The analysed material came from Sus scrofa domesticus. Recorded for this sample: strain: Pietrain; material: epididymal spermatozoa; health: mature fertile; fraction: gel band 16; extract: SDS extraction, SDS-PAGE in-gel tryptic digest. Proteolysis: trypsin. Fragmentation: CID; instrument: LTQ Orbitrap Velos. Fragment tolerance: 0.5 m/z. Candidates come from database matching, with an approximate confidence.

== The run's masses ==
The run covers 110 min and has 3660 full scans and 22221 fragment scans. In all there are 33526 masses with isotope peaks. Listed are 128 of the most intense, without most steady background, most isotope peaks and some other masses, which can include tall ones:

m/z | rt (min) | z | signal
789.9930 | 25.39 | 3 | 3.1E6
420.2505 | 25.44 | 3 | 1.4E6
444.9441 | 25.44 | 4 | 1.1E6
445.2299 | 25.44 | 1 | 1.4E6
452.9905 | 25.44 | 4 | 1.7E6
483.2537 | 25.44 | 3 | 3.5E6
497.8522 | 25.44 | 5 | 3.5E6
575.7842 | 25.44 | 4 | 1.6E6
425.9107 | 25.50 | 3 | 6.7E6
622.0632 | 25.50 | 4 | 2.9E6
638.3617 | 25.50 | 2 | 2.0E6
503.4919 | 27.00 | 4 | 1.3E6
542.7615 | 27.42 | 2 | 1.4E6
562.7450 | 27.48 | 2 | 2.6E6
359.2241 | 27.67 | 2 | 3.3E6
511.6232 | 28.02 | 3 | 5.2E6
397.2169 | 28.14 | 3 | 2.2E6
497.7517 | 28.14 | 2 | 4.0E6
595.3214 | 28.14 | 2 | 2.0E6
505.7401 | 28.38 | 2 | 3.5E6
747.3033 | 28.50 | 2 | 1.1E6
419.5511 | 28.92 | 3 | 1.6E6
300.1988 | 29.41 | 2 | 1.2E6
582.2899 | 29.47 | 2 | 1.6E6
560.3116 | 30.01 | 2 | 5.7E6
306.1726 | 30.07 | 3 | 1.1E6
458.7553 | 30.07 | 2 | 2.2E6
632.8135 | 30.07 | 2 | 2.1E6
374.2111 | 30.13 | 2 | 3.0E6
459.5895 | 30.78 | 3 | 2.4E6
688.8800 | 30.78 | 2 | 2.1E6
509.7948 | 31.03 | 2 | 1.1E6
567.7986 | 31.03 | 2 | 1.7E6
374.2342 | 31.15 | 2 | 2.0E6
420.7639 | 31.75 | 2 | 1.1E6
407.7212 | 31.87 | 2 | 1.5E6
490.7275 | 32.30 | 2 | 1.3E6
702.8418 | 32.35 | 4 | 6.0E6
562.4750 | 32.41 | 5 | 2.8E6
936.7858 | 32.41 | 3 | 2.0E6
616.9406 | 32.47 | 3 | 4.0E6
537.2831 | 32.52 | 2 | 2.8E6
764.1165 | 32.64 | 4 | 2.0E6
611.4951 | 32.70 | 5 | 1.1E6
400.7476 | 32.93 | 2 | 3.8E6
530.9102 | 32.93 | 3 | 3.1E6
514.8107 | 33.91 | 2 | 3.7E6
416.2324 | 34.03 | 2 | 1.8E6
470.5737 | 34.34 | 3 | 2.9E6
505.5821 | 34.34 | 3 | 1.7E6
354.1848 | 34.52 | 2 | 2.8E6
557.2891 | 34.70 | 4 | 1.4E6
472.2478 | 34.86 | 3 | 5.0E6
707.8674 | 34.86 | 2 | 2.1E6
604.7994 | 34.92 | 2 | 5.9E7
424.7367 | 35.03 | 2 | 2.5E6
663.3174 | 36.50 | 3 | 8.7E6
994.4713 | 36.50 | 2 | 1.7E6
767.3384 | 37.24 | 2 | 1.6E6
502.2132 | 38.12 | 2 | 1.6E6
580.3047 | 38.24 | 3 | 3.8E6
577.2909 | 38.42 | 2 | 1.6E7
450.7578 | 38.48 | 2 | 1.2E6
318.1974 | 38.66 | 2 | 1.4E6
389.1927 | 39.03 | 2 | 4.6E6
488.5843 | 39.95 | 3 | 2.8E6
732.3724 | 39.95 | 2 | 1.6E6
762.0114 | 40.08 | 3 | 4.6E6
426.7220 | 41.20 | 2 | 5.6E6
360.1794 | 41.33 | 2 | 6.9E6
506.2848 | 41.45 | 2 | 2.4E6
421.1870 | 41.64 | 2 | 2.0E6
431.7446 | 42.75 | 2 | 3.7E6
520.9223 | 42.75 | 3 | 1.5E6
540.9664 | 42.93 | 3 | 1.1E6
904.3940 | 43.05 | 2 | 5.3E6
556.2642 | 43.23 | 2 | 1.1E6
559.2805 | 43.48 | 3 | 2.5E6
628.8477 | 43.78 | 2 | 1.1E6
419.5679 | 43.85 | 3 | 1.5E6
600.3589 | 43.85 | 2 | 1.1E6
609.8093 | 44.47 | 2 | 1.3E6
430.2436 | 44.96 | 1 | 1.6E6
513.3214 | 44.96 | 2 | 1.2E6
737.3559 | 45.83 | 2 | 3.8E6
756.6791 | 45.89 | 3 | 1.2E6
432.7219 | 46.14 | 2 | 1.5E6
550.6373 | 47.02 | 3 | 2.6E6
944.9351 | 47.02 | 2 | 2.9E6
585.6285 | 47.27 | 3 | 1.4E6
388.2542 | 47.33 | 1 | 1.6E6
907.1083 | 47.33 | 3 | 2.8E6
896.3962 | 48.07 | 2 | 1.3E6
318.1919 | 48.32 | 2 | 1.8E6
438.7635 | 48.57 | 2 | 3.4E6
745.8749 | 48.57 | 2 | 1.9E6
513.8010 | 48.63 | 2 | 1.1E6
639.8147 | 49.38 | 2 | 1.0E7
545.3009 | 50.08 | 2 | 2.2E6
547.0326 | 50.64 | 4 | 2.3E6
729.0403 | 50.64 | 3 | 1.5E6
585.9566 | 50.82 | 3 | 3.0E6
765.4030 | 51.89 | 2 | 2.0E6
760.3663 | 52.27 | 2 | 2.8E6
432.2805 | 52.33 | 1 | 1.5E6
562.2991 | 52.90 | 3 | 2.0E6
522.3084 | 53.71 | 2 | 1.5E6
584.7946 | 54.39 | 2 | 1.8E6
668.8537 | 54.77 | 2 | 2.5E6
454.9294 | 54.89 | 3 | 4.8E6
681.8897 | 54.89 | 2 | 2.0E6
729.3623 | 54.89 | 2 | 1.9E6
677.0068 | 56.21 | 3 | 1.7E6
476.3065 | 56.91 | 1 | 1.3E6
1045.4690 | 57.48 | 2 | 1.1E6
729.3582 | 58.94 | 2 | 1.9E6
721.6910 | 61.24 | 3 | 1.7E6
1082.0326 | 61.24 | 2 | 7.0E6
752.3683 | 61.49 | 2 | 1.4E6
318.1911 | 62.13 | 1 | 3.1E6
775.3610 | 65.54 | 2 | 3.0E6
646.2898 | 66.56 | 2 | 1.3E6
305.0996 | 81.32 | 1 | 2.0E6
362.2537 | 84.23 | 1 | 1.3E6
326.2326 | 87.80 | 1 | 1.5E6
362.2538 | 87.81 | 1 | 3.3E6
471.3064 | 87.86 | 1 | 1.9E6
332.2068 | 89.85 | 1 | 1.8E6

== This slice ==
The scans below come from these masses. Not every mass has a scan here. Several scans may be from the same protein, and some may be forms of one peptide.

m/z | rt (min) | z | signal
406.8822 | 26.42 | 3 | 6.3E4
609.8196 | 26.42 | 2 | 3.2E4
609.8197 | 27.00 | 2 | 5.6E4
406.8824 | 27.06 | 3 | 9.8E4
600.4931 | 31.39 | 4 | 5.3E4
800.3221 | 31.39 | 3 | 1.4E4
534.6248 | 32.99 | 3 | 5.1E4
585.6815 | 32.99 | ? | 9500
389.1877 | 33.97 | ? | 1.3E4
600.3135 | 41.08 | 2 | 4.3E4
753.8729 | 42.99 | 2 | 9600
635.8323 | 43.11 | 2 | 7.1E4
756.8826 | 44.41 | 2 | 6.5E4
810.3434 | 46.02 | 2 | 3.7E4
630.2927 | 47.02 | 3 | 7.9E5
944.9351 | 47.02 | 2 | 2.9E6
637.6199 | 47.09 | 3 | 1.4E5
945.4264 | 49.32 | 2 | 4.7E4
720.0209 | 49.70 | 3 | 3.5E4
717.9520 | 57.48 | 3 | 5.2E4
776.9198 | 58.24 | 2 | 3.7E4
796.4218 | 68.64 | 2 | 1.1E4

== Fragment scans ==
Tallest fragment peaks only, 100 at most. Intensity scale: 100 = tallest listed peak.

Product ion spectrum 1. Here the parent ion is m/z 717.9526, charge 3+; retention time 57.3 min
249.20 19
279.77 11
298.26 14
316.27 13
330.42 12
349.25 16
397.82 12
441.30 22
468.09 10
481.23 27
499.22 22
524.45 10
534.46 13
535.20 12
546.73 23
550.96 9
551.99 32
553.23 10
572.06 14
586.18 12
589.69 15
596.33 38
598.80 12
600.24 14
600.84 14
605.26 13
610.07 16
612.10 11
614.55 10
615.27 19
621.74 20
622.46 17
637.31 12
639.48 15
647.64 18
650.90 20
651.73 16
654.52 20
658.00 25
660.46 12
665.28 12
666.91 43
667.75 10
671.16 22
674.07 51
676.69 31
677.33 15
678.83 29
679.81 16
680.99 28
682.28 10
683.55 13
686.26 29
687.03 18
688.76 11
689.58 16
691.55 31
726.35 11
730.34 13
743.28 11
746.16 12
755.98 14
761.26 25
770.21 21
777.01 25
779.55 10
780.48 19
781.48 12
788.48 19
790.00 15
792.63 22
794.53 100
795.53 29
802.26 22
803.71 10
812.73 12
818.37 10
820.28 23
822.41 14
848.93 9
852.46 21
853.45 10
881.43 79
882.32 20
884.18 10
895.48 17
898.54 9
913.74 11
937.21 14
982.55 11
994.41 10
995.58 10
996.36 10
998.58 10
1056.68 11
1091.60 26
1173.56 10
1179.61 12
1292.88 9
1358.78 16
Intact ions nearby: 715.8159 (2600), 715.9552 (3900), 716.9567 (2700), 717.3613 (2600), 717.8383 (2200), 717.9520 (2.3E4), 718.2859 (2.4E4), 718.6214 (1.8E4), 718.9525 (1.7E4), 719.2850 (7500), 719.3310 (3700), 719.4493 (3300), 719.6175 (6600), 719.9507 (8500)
Peak assignments: no ion series assigned
Plausible peptides: not identified

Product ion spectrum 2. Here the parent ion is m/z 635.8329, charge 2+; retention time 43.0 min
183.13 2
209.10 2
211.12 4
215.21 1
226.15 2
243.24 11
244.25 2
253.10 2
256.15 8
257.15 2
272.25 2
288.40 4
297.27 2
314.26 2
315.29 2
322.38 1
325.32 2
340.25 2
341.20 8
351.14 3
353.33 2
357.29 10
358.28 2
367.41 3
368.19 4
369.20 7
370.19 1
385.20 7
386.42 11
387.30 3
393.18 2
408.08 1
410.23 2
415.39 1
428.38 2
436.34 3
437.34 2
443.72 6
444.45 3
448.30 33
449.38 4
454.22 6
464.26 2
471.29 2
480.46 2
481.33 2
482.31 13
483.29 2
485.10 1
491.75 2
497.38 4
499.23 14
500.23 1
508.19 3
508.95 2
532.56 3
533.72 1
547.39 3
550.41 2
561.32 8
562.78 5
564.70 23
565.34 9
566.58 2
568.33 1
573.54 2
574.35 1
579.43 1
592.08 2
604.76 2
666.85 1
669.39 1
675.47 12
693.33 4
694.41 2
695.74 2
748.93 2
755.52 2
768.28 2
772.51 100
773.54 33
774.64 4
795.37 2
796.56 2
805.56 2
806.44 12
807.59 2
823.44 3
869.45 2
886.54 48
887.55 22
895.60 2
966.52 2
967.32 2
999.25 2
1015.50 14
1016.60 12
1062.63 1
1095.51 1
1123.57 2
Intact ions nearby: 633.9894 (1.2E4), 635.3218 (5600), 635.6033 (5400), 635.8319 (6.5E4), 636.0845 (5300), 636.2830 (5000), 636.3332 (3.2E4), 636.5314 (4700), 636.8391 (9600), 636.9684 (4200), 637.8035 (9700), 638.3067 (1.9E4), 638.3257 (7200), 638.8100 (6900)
Peak assignments:
ion	m/z
b3+	256.15
a4+	357.29
b4+	385.20
y7++	443.72
y3+	448.30
y3+ iso1	449.38
a5+	471.29
b5-H2O+	481.33
b5-NH3+	482.31
b5-NH3+ iso1	483.29
b5+	499.23
b5+ iso1	500.23
y4+	561.32
y9++	564.70
y5+	675.47
b7-NH3+	693.33
b7-NH3+ iso1	694.41
y6+	772.51
y6+ iso1	773.54
b8-H2O+	805.56
b8-NH3+	806.44
b8-NH3+ iso1	807.59
b8+	823.44
y7-NH3+	869.45
y7+	886.54
y7+ iso1	887.55
y8+	1015.50
y8+ iso1	1016.60
Plausible peptides: {"AAIENPNLC(+57.02)LR": "99%"}

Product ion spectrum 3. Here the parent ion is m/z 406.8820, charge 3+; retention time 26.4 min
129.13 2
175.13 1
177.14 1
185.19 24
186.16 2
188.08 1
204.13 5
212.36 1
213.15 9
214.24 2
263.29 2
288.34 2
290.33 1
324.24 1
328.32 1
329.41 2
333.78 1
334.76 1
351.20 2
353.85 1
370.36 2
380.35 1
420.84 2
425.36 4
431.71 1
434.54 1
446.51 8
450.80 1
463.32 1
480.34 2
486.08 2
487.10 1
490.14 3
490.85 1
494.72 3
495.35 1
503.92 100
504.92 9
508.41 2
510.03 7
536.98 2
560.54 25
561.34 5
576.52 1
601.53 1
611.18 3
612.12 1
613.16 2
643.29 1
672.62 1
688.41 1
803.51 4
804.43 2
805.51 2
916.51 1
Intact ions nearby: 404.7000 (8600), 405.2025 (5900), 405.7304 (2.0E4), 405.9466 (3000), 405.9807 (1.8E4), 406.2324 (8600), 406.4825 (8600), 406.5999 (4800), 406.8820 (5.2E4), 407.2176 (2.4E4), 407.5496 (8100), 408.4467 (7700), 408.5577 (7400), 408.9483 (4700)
Peak assignments:
ion	m/z
a2+	185.19
y2+	204.13
b2+	213.15
y8++	446.51
y9-H2O++	494.72
y9++	503.92
b9++	508.41
y10++	560.54
Plausible peptides: {"VLDSLDRTN(+0.98)GK": "98%"}

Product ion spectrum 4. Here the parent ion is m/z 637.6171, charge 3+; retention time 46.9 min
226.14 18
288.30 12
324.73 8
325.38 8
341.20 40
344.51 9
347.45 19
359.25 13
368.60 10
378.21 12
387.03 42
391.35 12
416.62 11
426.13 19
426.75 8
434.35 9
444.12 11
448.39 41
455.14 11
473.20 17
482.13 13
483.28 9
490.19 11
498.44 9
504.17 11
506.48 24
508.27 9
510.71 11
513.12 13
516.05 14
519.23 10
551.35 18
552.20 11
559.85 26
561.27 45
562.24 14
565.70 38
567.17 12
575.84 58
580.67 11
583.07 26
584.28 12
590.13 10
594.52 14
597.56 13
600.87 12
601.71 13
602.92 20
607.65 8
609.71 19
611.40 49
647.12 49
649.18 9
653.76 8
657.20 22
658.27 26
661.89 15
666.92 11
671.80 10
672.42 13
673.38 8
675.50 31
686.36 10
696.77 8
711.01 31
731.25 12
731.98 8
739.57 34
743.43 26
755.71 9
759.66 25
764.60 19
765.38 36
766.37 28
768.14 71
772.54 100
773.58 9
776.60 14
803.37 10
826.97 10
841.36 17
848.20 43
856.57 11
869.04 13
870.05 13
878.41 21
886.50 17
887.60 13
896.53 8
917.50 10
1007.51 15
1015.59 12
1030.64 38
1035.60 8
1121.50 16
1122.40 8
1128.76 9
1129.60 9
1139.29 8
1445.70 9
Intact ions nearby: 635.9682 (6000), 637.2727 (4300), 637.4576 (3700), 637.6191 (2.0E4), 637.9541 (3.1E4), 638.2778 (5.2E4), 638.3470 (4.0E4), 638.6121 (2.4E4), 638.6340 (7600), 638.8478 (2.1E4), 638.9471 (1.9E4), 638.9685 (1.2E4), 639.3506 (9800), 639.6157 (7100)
Peak assignments: no ion series assigned
Plausible peptides: unassigned

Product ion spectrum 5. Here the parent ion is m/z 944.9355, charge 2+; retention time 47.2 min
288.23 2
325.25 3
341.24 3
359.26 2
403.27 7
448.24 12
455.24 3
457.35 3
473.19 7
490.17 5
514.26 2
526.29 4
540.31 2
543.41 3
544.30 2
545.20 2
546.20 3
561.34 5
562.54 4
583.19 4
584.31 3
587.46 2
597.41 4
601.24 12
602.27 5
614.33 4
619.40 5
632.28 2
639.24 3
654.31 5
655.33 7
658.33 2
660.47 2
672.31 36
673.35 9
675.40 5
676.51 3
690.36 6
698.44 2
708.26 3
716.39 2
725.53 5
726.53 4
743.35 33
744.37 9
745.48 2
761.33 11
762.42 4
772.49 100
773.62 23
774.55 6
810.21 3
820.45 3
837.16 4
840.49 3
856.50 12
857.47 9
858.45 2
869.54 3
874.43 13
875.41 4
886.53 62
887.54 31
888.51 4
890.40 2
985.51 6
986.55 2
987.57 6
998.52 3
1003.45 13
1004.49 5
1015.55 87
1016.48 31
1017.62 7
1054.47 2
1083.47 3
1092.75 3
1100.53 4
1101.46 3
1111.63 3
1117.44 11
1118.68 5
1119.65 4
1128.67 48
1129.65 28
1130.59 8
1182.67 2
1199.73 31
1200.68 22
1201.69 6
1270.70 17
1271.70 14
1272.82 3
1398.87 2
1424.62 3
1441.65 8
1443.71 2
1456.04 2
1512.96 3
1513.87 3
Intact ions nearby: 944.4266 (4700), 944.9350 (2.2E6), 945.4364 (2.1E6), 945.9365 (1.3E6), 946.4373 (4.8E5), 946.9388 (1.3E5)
Against scan 2, this peptide measures about 618.21 Da heavier. The peaks in common include scan 2's y3+, y4+, y5+, y6+, y7+ and y8+. Moved by the same mass: that scan's b3+ to 874.43 (b9+ here), b4+ to 1003.45 (b10+ here), b5+ to 1117.44 (b11+ here), b8+ to 1441.65 (b14+ here).
Peak assignments:
ion	m/z
y2+	288.23
y3+	448.24
b5-H2O+	473.19
y4-H2O+	543.41
y4+	561.34
b6-H2O+	601.24
b6+	619.40
y5-NH3+	658.33
b7-H2O+	672.31
y5+	675.40
y5+ iso1	676.51
b7+	690.36
b8-H2O+	743.35
b8-H2O+ iso1	744.37
b8+	761.33
b8+ iso1	762.42
y6+	772.49
y6+ iso1	773.62
b9-H2O+	856.50
y7-NH3+	869.54
b9+	874.43
b9+ iso1	875.41
y7+	886.53
y7+ iso1	887.54
b10-H2O+	985.51
y8-NH3+	998.52
b10+	1003.45
b10+ iso1	1004.49
y8+	1015.55
y8+ iso1	1016.48
b11-NH3+	1100.53
b11-NH3+ iso1	1101.46
y9-NH3+	1111.63
b11+	1117.44
y9+	1128.67
y9+ iso1	1129.65
y10-NH3+	1182.67
y10+	1199.73
y10+ iso1	1200.68
y11+	1270.70
y11+ iso1	1271.70
b14-NH3+	1424.62
b14+	1441.65
Plausible peptides: {"ESC(+57.02)GGQAAIENPNLC(+57.02)LR": "99%"}

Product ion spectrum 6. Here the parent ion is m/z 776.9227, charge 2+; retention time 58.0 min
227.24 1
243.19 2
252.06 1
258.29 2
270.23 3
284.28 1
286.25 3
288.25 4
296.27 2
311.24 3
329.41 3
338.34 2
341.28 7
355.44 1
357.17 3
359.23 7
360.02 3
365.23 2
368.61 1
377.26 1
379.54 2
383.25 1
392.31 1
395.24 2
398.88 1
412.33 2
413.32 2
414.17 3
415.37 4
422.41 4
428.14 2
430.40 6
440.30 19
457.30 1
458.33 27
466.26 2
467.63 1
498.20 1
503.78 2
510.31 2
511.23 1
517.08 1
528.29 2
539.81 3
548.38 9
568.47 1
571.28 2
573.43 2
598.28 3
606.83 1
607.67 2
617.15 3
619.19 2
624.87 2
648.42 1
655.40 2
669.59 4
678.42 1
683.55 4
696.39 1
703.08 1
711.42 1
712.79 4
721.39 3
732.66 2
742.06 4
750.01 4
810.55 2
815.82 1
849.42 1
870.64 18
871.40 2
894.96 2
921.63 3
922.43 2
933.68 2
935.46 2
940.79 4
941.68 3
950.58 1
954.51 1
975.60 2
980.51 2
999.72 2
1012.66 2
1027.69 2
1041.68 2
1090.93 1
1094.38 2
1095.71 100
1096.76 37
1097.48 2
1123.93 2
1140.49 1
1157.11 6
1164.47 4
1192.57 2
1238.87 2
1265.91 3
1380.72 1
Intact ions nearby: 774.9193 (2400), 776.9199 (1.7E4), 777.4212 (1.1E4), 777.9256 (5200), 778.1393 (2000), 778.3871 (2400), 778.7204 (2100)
Peak assignments:
ion	m/z
b4-H2O+	341.28
b4+	359.23
a5+	430.40
b5-H2O+	440.30
b5+	458.33
y11++	548.38
b8+	683.55
y8+	870.64
y11+	1095.71
y11+ iso1	1096.76
Plausible peptides: {"GETAVPGAPEALTALR": "90%"}

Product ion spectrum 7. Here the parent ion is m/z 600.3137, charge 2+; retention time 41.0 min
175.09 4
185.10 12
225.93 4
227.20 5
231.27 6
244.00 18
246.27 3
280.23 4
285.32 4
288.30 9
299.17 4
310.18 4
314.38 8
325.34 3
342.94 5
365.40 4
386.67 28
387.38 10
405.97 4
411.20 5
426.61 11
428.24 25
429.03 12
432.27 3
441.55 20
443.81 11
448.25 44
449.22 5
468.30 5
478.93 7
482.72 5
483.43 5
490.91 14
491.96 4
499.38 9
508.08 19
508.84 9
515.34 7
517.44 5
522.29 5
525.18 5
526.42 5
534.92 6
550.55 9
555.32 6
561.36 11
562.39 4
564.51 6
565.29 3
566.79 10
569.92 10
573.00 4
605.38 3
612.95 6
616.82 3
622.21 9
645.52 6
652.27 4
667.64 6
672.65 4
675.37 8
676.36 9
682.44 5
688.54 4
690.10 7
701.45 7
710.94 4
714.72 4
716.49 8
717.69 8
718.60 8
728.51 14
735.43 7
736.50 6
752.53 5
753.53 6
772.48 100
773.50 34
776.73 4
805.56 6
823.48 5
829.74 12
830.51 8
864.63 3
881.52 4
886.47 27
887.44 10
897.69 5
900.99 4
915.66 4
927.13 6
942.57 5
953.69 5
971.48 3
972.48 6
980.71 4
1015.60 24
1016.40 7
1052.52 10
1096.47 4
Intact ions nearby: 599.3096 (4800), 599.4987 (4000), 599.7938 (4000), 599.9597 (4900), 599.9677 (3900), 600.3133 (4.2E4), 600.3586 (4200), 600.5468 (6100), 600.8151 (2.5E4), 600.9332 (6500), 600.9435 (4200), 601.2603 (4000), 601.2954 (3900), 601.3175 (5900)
Compared with scan 2, this peptide measures about 71.04 Da lighter. Recurring here: that scan's y3+, y4+, y5+, y6+, y7+, y7++ and y8+. Moved by the same mass: scan 2's b3+ to 185.10 (b2+ here), b5+ to 428.24 (b4+ here), b8+ to 752.53 (b7+ here).
Peak assignments:
ion	m/z
y1+	175.09
b2+	185.10
y2+	288.30
y6++	386.67
b4-NH3+	411.20
b4+	428.24
y7++	443.81
y3+	448.25
y3+ iso1	449.22
y8-H2O++	499.38
y4+	561.36
y4+ iso1	562.39
b6-NH3+	622.21
y5+	675.37
b7-NH3+	735.43
b7+	752.53
y6+	772.48
y6+ iso1	773.50
y7+	886.47
y7+ iso1	887.44
y8+	1015.60
y8+ iso1	1016.40
Plausible peptides: {"AIENPNLC(+57.02)LR": "99%"}

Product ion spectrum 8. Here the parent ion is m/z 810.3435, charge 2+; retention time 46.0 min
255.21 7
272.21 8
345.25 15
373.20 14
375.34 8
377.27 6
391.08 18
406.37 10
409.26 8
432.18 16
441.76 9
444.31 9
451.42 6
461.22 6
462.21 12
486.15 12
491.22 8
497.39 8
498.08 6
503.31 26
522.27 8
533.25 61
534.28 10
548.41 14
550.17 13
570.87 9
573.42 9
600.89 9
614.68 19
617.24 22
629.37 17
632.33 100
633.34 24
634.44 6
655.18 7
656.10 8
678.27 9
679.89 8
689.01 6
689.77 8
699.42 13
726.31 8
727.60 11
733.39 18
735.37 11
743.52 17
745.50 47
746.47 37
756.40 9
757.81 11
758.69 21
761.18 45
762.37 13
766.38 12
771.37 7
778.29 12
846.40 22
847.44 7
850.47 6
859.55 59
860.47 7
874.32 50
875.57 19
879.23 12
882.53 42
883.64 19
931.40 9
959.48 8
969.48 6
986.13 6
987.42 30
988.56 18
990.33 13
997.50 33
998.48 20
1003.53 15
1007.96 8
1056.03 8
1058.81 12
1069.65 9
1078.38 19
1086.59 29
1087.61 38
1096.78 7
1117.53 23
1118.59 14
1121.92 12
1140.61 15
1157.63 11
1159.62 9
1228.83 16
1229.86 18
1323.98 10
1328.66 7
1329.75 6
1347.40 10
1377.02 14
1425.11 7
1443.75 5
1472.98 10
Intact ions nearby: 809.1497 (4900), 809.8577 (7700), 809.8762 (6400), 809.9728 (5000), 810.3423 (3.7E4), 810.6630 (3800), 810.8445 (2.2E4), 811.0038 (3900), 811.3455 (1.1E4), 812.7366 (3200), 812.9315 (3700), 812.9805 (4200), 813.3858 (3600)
Against scan 5, the neutral mass is about 269.18 Da lighter. The peaks in common include that scan's b8+, b9+, b10+ and b11+. Shifted by that mass: scan 5's y5+ to 406.37 (y3+ here), y6+ to 503.31 (y4+ here), y7+ to 617.24 (y5+ here), y9+ to 859.55 (y7+ here).
Peak assignments:
ion	m/z
b3+	377.27
y3+	406.37
b5+	491.22
y4+	503.31
y5+	617.24
b8+	761.18
b8+ iso1	762.37
y7+	859.55
y7+ iso1	860.47
b9+	874.32
b10+	1003.53
b11+	1117.53
b11+ iso1	1118.59
b13+	1328.66
b13+ iso1	1329.75
Plausible peptides: {"ESC(+57.02)GGQAAIENPNLC(+57.02)": "99%"}

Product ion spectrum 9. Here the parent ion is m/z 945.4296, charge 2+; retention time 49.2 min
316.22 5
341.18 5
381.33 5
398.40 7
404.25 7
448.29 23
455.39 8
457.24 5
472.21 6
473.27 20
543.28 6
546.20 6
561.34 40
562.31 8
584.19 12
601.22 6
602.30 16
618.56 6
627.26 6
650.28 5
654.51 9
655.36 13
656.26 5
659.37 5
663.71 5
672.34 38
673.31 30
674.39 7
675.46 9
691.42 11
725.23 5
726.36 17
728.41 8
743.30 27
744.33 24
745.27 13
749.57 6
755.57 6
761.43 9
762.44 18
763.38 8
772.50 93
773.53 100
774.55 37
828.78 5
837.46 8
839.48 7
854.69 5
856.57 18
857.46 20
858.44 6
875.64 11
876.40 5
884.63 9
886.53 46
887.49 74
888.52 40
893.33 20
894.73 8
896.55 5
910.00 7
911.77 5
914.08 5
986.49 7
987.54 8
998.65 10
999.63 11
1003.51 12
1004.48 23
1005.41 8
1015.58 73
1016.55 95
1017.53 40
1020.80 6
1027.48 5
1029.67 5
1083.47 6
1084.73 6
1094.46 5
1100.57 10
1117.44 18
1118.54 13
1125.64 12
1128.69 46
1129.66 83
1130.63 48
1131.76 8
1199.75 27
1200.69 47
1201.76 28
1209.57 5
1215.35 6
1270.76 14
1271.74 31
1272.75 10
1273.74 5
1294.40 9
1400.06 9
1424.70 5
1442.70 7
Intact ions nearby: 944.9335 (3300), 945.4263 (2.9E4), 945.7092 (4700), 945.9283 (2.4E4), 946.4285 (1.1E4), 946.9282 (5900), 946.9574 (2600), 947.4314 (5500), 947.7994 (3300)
Peak assignments:
ion	m/z
y3+	448.29
b5-H2O+	473.27
y4-H2O+	543.28
y4+	561.34
y4+ iso1	562.31
b6-H2O+	602.30
y5+	675.46
b7+ or y12-H2O++	691.42
b8+	762.44
b8+ iso1	763.38
y6+	772.50
y15++	837.46
b9-H2O+	857.46
y7+	886.53
b10-H2O+	986.49
b10+	1004.48
b10+ iso1	1005.41
y8+	1015.58
b11-H2O+	1100.57
b11+	1118.54
y9+	1128.69
y10+	1199.75
y11+	1270.76
b14-H2O+	1424.70
b14+	1442.70
Plausible peptides: {"ESC(+57.02)GGQ(+0.98)AAIENPNLC(+57.02)LR": "40%", "ESC(+57.02)GGQAAIENPN(+0.98)LC(+57.02)LR": "25%", "ESC(+57.02)GGQAAIEN(+0.98)PNLC(+57.02)LR": "25%"}
The doubt is over which residue is modified.

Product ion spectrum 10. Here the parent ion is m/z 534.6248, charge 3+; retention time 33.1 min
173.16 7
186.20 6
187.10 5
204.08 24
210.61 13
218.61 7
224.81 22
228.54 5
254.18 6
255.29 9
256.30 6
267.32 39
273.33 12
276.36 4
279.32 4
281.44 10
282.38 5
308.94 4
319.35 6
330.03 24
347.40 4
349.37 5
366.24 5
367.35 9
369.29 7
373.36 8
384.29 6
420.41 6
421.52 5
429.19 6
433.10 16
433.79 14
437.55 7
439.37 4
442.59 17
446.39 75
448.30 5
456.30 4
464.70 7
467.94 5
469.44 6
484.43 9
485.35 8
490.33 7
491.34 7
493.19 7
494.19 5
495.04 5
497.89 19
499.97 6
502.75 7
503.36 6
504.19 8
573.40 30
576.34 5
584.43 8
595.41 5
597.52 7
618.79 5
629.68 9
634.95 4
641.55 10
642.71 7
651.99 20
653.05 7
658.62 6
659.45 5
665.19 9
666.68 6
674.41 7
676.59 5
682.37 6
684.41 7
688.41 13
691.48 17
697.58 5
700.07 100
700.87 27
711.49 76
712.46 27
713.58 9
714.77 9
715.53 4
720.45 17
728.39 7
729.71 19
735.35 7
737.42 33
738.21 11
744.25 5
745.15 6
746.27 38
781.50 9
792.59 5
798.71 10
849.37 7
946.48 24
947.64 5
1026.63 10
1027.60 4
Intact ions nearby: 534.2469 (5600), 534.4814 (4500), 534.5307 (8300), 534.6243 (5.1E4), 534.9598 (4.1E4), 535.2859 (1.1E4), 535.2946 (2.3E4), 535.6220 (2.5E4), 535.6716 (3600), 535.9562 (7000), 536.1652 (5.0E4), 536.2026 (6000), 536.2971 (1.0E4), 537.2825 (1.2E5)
Relative to scan 3, the neutral mass is about 383.23 Da heavier. Recurring here: scan 3's y2+, y8++ and y9++. Shifted by that mass, divided by the ion's charge: that scan's b9++ to 700.07 (b12++ here).
Peak assignments:
ion	m/z
y2+	204.08
y3+	319.35
b3-NH3+	367.35
b3+	384.29
y8++	446.39
y9++	504.19
y5+	576.34
y6+	691.48
b12++	700.07
b6+	711.49
b6+ iso1	712.46
b9+	1026.63
b9+ iso1	1027.60
Plausible peptides: {"LNRVLDSLDRTN(+0.98)GK": "98%"}

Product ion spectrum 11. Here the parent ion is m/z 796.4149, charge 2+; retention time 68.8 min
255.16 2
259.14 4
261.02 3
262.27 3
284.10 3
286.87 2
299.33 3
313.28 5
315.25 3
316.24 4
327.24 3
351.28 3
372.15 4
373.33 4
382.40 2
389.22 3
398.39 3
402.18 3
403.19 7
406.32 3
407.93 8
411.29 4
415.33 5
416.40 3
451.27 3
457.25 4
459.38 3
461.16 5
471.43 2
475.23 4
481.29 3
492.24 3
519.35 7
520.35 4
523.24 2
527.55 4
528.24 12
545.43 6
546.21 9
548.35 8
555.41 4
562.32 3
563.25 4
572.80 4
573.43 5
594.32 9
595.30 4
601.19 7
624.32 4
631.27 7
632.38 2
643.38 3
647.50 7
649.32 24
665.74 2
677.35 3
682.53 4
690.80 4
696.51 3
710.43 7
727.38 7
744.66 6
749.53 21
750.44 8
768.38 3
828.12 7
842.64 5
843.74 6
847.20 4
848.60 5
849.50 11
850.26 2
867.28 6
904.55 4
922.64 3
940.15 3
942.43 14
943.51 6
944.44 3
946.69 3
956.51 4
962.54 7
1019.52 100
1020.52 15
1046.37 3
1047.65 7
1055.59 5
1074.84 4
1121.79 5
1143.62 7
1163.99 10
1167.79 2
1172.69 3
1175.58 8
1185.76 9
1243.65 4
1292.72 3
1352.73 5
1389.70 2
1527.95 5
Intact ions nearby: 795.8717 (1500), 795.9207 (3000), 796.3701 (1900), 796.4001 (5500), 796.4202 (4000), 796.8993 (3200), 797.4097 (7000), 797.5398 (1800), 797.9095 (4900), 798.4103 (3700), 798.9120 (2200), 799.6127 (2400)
Peak assignments:
ion	m/z
y2+	262.27
b3+	316.24
y4-NH3+	389.22
a4+	403.19
y4+	406.32
y5+	519.35
b7-NH3+	727.38
y7+	749.53
y7+ iso1	750.44
y8+	848.60
b10-H2O+	1055.59
y11-H2O+	1143.62
b12+	1243.65
Plausible peptides: {"DVTN(+0.98)SLLVTELGSSR": "85%", "other": "15%"}

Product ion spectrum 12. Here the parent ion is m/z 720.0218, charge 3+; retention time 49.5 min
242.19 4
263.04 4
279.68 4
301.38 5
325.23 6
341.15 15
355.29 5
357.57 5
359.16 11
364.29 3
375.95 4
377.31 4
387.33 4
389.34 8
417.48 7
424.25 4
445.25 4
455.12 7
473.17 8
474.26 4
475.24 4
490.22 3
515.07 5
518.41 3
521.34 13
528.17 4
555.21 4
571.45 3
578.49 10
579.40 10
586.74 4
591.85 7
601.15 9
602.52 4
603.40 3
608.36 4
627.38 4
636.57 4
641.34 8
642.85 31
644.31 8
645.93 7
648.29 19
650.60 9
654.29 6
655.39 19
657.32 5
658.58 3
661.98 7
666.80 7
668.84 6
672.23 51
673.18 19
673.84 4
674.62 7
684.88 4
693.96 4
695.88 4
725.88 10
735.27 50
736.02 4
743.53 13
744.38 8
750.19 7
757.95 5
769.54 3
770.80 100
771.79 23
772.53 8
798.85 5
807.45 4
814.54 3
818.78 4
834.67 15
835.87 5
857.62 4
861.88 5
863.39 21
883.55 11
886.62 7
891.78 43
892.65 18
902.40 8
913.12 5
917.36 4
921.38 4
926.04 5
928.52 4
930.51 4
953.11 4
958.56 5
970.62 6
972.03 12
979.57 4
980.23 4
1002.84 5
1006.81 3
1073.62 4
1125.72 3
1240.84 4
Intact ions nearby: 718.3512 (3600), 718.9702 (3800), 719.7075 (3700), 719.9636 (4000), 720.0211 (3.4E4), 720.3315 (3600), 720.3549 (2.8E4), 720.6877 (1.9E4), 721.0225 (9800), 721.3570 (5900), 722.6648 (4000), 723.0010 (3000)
Peak assignments:
ion	m/z
b3-H2O+ or y5++	359.16
y8++	521.34
y9++	578.49
b6-H2O+	601.15
y10++	642.85
y17+++	648.29
b7-H2O+	672.23
b7-H2O+ iso1	673.18
y12-H2O++	725.88
y12++	735.27
y13++	770.80
y14++	834.67
y15++	863.39
y16++	891.78
Plausible peptides: {"ESC(+57.02)GGQAAIENPNLC(+57.02)LRLR": "99%"}

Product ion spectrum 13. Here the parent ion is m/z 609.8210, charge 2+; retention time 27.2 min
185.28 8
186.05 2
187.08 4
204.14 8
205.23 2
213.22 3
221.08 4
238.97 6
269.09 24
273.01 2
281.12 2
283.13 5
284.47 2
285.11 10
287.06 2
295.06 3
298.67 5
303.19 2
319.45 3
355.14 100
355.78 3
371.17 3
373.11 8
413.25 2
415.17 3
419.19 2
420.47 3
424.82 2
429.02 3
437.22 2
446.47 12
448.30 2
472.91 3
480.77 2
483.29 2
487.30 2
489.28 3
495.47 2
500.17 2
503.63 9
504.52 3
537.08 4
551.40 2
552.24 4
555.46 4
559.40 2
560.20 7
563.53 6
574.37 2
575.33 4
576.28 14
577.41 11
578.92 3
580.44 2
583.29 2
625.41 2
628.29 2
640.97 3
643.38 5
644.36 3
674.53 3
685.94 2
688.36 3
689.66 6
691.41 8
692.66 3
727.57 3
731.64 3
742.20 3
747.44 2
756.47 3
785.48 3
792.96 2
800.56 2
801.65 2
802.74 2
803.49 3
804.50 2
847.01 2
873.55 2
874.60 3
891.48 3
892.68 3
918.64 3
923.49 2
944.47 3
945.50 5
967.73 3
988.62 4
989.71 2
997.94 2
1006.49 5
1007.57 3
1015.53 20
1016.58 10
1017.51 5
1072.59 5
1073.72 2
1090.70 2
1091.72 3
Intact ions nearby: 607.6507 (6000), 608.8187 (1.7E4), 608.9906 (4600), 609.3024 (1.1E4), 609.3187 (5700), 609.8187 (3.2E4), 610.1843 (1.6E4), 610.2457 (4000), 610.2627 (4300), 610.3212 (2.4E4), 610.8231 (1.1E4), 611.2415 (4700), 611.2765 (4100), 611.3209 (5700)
Same neutral mass as scan 3, in a different charge state. Shared peaks include scan 3's b2+, y2+, y8++ and y9++.
Peak assignments:
ion	m/z
a2+	185.28
y2-NH3+	187.08
y2+	204.14
b2+	213.22
b4+	415.17
y8++	446.47
y9++	503.63
y5+	576.28
b6+	643.38
y6+	691.41
y8-H2O+	873.55
y8+	891.48
y9+	1006.49
y9+ iso1	1007.57
b9+	1015.53
b9+ iso1	1016.58
b10+	1072.59
b10+ iso1	1073.72
Plausible peptides: {"VLDSLDRTN(+0.98)GK": "99%"}

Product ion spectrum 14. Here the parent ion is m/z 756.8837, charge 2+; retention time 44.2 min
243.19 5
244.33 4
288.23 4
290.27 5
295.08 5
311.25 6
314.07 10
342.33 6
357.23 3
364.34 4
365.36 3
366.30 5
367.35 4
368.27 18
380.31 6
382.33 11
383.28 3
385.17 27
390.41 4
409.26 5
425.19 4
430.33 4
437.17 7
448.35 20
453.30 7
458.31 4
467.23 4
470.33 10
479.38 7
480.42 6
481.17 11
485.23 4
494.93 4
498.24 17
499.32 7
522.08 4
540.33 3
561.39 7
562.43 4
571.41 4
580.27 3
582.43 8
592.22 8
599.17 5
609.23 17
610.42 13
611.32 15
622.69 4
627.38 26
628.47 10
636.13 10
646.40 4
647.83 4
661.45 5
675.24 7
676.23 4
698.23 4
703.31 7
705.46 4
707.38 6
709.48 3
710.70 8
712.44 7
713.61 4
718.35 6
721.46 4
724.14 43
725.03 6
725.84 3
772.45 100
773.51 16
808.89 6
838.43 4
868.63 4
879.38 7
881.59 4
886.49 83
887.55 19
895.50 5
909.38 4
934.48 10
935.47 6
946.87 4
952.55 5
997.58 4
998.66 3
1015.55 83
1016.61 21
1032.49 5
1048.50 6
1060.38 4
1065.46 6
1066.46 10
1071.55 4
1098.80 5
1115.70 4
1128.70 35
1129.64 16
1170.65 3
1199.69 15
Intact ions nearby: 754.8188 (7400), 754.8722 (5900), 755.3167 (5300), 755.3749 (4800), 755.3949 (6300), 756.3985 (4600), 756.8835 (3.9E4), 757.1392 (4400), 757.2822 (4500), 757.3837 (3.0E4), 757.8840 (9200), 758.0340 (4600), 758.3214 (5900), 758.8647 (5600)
Against scan 2, the neutral mass is about 242.10 Da heavier. Shared peaks include that scan's y3+, y4+, y6+, y7+ and y8+. Shifted by that mass: scan 2's b3+ to 498.24 (b6+ here), b4+ to 627.38 (b7+ here).
Peak assignments:
ion	m/z
b3+	243.19
y2+	288.23
b4+	314.07
a5+	357.23
b5-NH3+	368.27
b5+	385.17
y3+	448.35
a6+	470.33
b6-NH3+	481.17
b6+	498.24
b6+ iso1	499.32
y4+	561.39
b7+	627.38
b7+ iso1	628.47
y11++	636.13
y6+	772.45
y6+ iso1	773.51
b9+	838.43
y7+	886.49
y7+ iso1	887.55
b10-H2O+	934.48
b10+	952.55
y8-H2O+	997.58
y8+	1015.55
y8+ iso1	1016.61
b11-NH3+	1048.50
y9+	1128.70
y9+ iso1	1129.64
y10+	1199.69
Plausible peptides: {"GGQAAIENPNLC(+57.02)LR": "99%"}

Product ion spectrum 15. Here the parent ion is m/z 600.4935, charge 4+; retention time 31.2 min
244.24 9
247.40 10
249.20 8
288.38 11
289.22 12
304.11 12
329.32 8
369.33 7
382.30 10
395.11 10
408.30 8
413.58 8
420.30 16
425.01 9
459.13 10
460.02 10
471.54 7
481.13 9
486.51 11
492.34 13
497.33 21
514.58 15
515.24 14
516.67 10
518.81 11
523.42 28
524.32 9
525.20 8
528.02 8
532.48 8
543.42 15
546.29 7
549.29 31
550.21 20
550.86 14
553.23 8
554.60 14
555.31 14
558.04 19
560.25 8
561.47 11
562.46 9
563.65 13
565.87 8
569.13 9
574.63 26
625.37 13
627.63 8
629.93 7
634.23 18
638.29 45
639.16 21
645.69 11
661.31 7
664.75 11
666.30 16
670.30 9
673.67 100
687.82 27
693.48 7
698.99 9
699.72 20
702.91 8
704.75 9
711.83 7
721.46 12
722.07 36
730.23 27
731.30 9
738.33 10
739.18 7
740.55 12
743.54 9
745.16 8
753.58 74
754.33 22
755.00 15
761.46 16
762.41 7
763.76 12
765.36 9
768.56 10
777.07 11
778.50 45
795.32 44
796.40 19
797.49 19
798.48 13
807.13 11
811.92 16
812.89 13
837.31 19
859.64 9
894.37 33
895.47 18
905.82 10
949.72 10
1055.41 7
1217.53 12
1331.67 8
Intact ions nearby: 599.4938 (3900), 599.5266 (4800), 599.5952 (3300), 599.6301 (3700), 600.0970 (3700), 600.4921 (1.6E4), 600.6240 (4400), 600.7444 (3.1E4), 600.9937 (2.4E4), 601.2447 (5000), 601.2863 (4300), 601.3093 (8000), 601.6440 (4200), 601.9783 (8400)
Peak assignments:
ion	m/z
y2-NH3+	289.22
b2+	304.11
y3+	420.30
b8++	528.02
y4+	549.29
y10++	673.67
b5+	738.33
y11++	753.58
y6+	761.46
y6+ iso1	762.41
b6+	795.32
b6+ iso1	796.40
b7+	894.37
b7+ iso1	895.47
b9+	1217.53
Plausible peptides: {"C(+39.99)C(+57.02)YRDGVC(+57.02)YHQRPDENMR": "85%", "other": "15%"}

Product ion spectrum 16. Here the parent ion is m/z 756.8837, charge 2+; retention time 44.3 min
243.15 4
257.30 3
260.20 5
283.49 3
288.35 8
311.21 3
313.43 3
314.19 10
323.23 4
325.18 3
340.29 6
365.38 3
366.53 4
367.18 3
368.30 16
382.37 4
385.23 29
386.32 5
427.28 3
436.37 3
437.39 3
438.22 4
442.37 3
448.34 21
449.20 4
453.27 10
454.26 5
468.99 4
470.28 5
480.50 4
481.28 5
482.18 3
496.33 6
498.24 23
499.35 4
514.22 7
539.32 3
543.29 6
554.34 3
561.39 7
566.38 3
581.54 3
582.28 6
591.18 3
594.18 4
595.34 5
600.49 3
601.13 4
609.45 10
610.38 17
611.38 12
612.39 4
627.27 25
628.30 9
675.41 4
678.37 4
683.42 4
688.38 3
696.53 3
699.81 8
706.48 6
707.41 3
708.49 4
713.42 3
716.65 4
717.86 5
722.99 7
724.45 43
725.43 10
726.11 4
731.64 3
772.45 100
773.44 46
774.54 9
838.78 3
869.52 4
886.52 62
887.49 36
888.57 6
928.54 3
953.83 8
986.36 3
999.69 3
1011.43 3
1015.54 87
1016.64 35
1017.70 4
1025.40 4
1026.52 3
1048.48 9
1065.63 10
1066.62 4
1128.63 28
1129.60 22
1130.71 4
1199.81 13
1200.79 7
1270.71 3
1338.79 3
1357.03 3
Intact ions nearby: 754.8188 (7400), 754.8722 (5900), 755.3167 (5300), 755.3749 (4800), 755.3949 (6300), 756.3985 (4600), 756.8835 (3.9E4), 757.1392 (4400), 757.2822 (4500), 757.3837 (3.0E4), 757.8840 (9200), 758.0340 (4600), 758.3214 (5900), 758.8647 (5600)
The same precursor as scan 14 and at about the same time. The peaks in common include scan 14's y2+, y3+, y4+, y6+, y7+, y8+, y9+ and y10+.
Peak assignments:
ion	m/z
b3+	243.15
y2+	288.35
b4+	314.19
b5-H2O+	367.18
b5-NH3+	368.30
b5+	385.23
b5+ iso1	386.32
y3+	448.34
y3+ iso1	449.20
a6+	470.28
b6-NH3+	481.28
b6+	498.24
b6+ iso1	499.35
y4+	561.39
b7-H2O+	609.45
b7-NH3+	610.38
b7+	627.27
b7+ iso1	628.30
y5+	675.41
y12++	699.81
a8+	713.42
b8-NH3+	724.45
b8-NH3+ iso1	725.43
y6+	772.45
y6+ iso1	773.44
y7-NH3+	869.52
y7+	886.52
y7+ iso1	887.49
y8+	1015.54
y8+ iso1	1016.64
b11-NH3+	1048.48
b11+	1065.63
b11+ iso1	1066.62
y9+	1128.63
y9+ iso1	1129.60
y10+	1199.81
y10+ iso1	1200.79
y11+	1270.71
b13+	1338.79
Plausible peptides: {"GGQAAIENPNLC(+57.02)LR": "99%"}

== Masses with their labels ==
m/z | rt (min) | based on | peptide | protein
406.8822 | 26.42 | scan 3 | VLDSLDRTN(+0.98)GK | BRI3 binding protein (A0A8D0V6I3)
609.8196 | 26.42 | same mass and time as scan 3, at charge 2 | VLDSLDRTN(+0.98)GK | BRI3 binding protein (A0A8D0V6I3)
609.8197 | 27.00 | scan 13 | VLDSLDRTN(+0.98)GK | BRI3 binding protein (A0A8D0V6I3)
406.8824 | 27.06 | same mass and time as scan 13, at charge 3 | VLDSLDRTN(+0.98)GK | BRI3 binding protein (A0A8D0V6I3)
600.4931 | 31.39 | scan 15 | C(+39.99)C(+57.02)YRDGVC(+57.02)YHQRPDENMR | TMEM190
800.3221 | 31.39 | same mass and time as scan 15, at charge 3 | C(+39.99)C(+57.02)YRDGVC(+57.02)YHQRPDENMR | TMEM190
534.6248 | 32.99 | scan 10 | LNRVLDSLDRTN(+0.98)GK | BRI3 binding protein (A0A8D0V6I3)
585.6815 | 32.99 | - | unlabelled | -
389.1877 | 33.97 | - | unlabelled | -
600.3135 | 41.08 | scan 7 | AIENPNLC(+57.02)LR | TMEM190
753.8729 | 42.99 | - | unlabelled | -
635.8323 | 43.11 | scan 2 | AAIENPNLC(+57.02)LR | TMEM190
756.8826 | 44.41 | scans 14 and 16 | GGQAAIENPNLC(+57.02)LR | TMEM190
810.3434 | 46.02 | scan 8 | ESC(+57.02)GGQAAIENPNLC(+57.02) | TMEM190
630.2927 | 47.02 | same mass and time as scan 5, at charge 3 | ESC(+57.02)GGQAAIENPNLC(+57.02)LR | TMEM190
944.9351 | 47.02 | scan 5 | ESC(+57.02)GGQAAIENPNLC(+57.02)LR | TMEM190
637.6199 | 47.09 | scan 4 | unlabelled | -
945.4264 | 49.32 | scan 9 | ESC(+57.02)GGQ(+0.98)AAIENPNLC(+57.02)LR (site uncertain) | TMEM190
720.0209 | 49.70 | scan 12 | ESC(+57.02)GGQAAIENPNLC(+57.02)LRLR | TMEM190
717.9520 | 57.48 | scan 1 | unlabelled | -
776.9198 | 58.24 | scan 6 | GETAVPGAPEALTALR | Glycerol-3-phosphate phosphatase (A0A4X1VW71)
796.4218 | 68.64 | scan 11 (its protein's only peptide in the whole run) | DVTN(+0.98)SLLVTELGSSR | IMPA1 (rests on one peptide)

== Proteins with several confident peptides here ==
- Scans 2, 5, 7, 8, 9, 12, 14, 15 and 16: 7 peptides of Transmembrane protein 190 (TMEM190, A0A8D1UJD2). These scans cover residues 41-77 of its 181 residues.
- Scans 3, 10 and 13: 2 peptides of BRI3 binding protein (A0A8D0V6I3). These scans cover residues 230-243 of its 243 residues.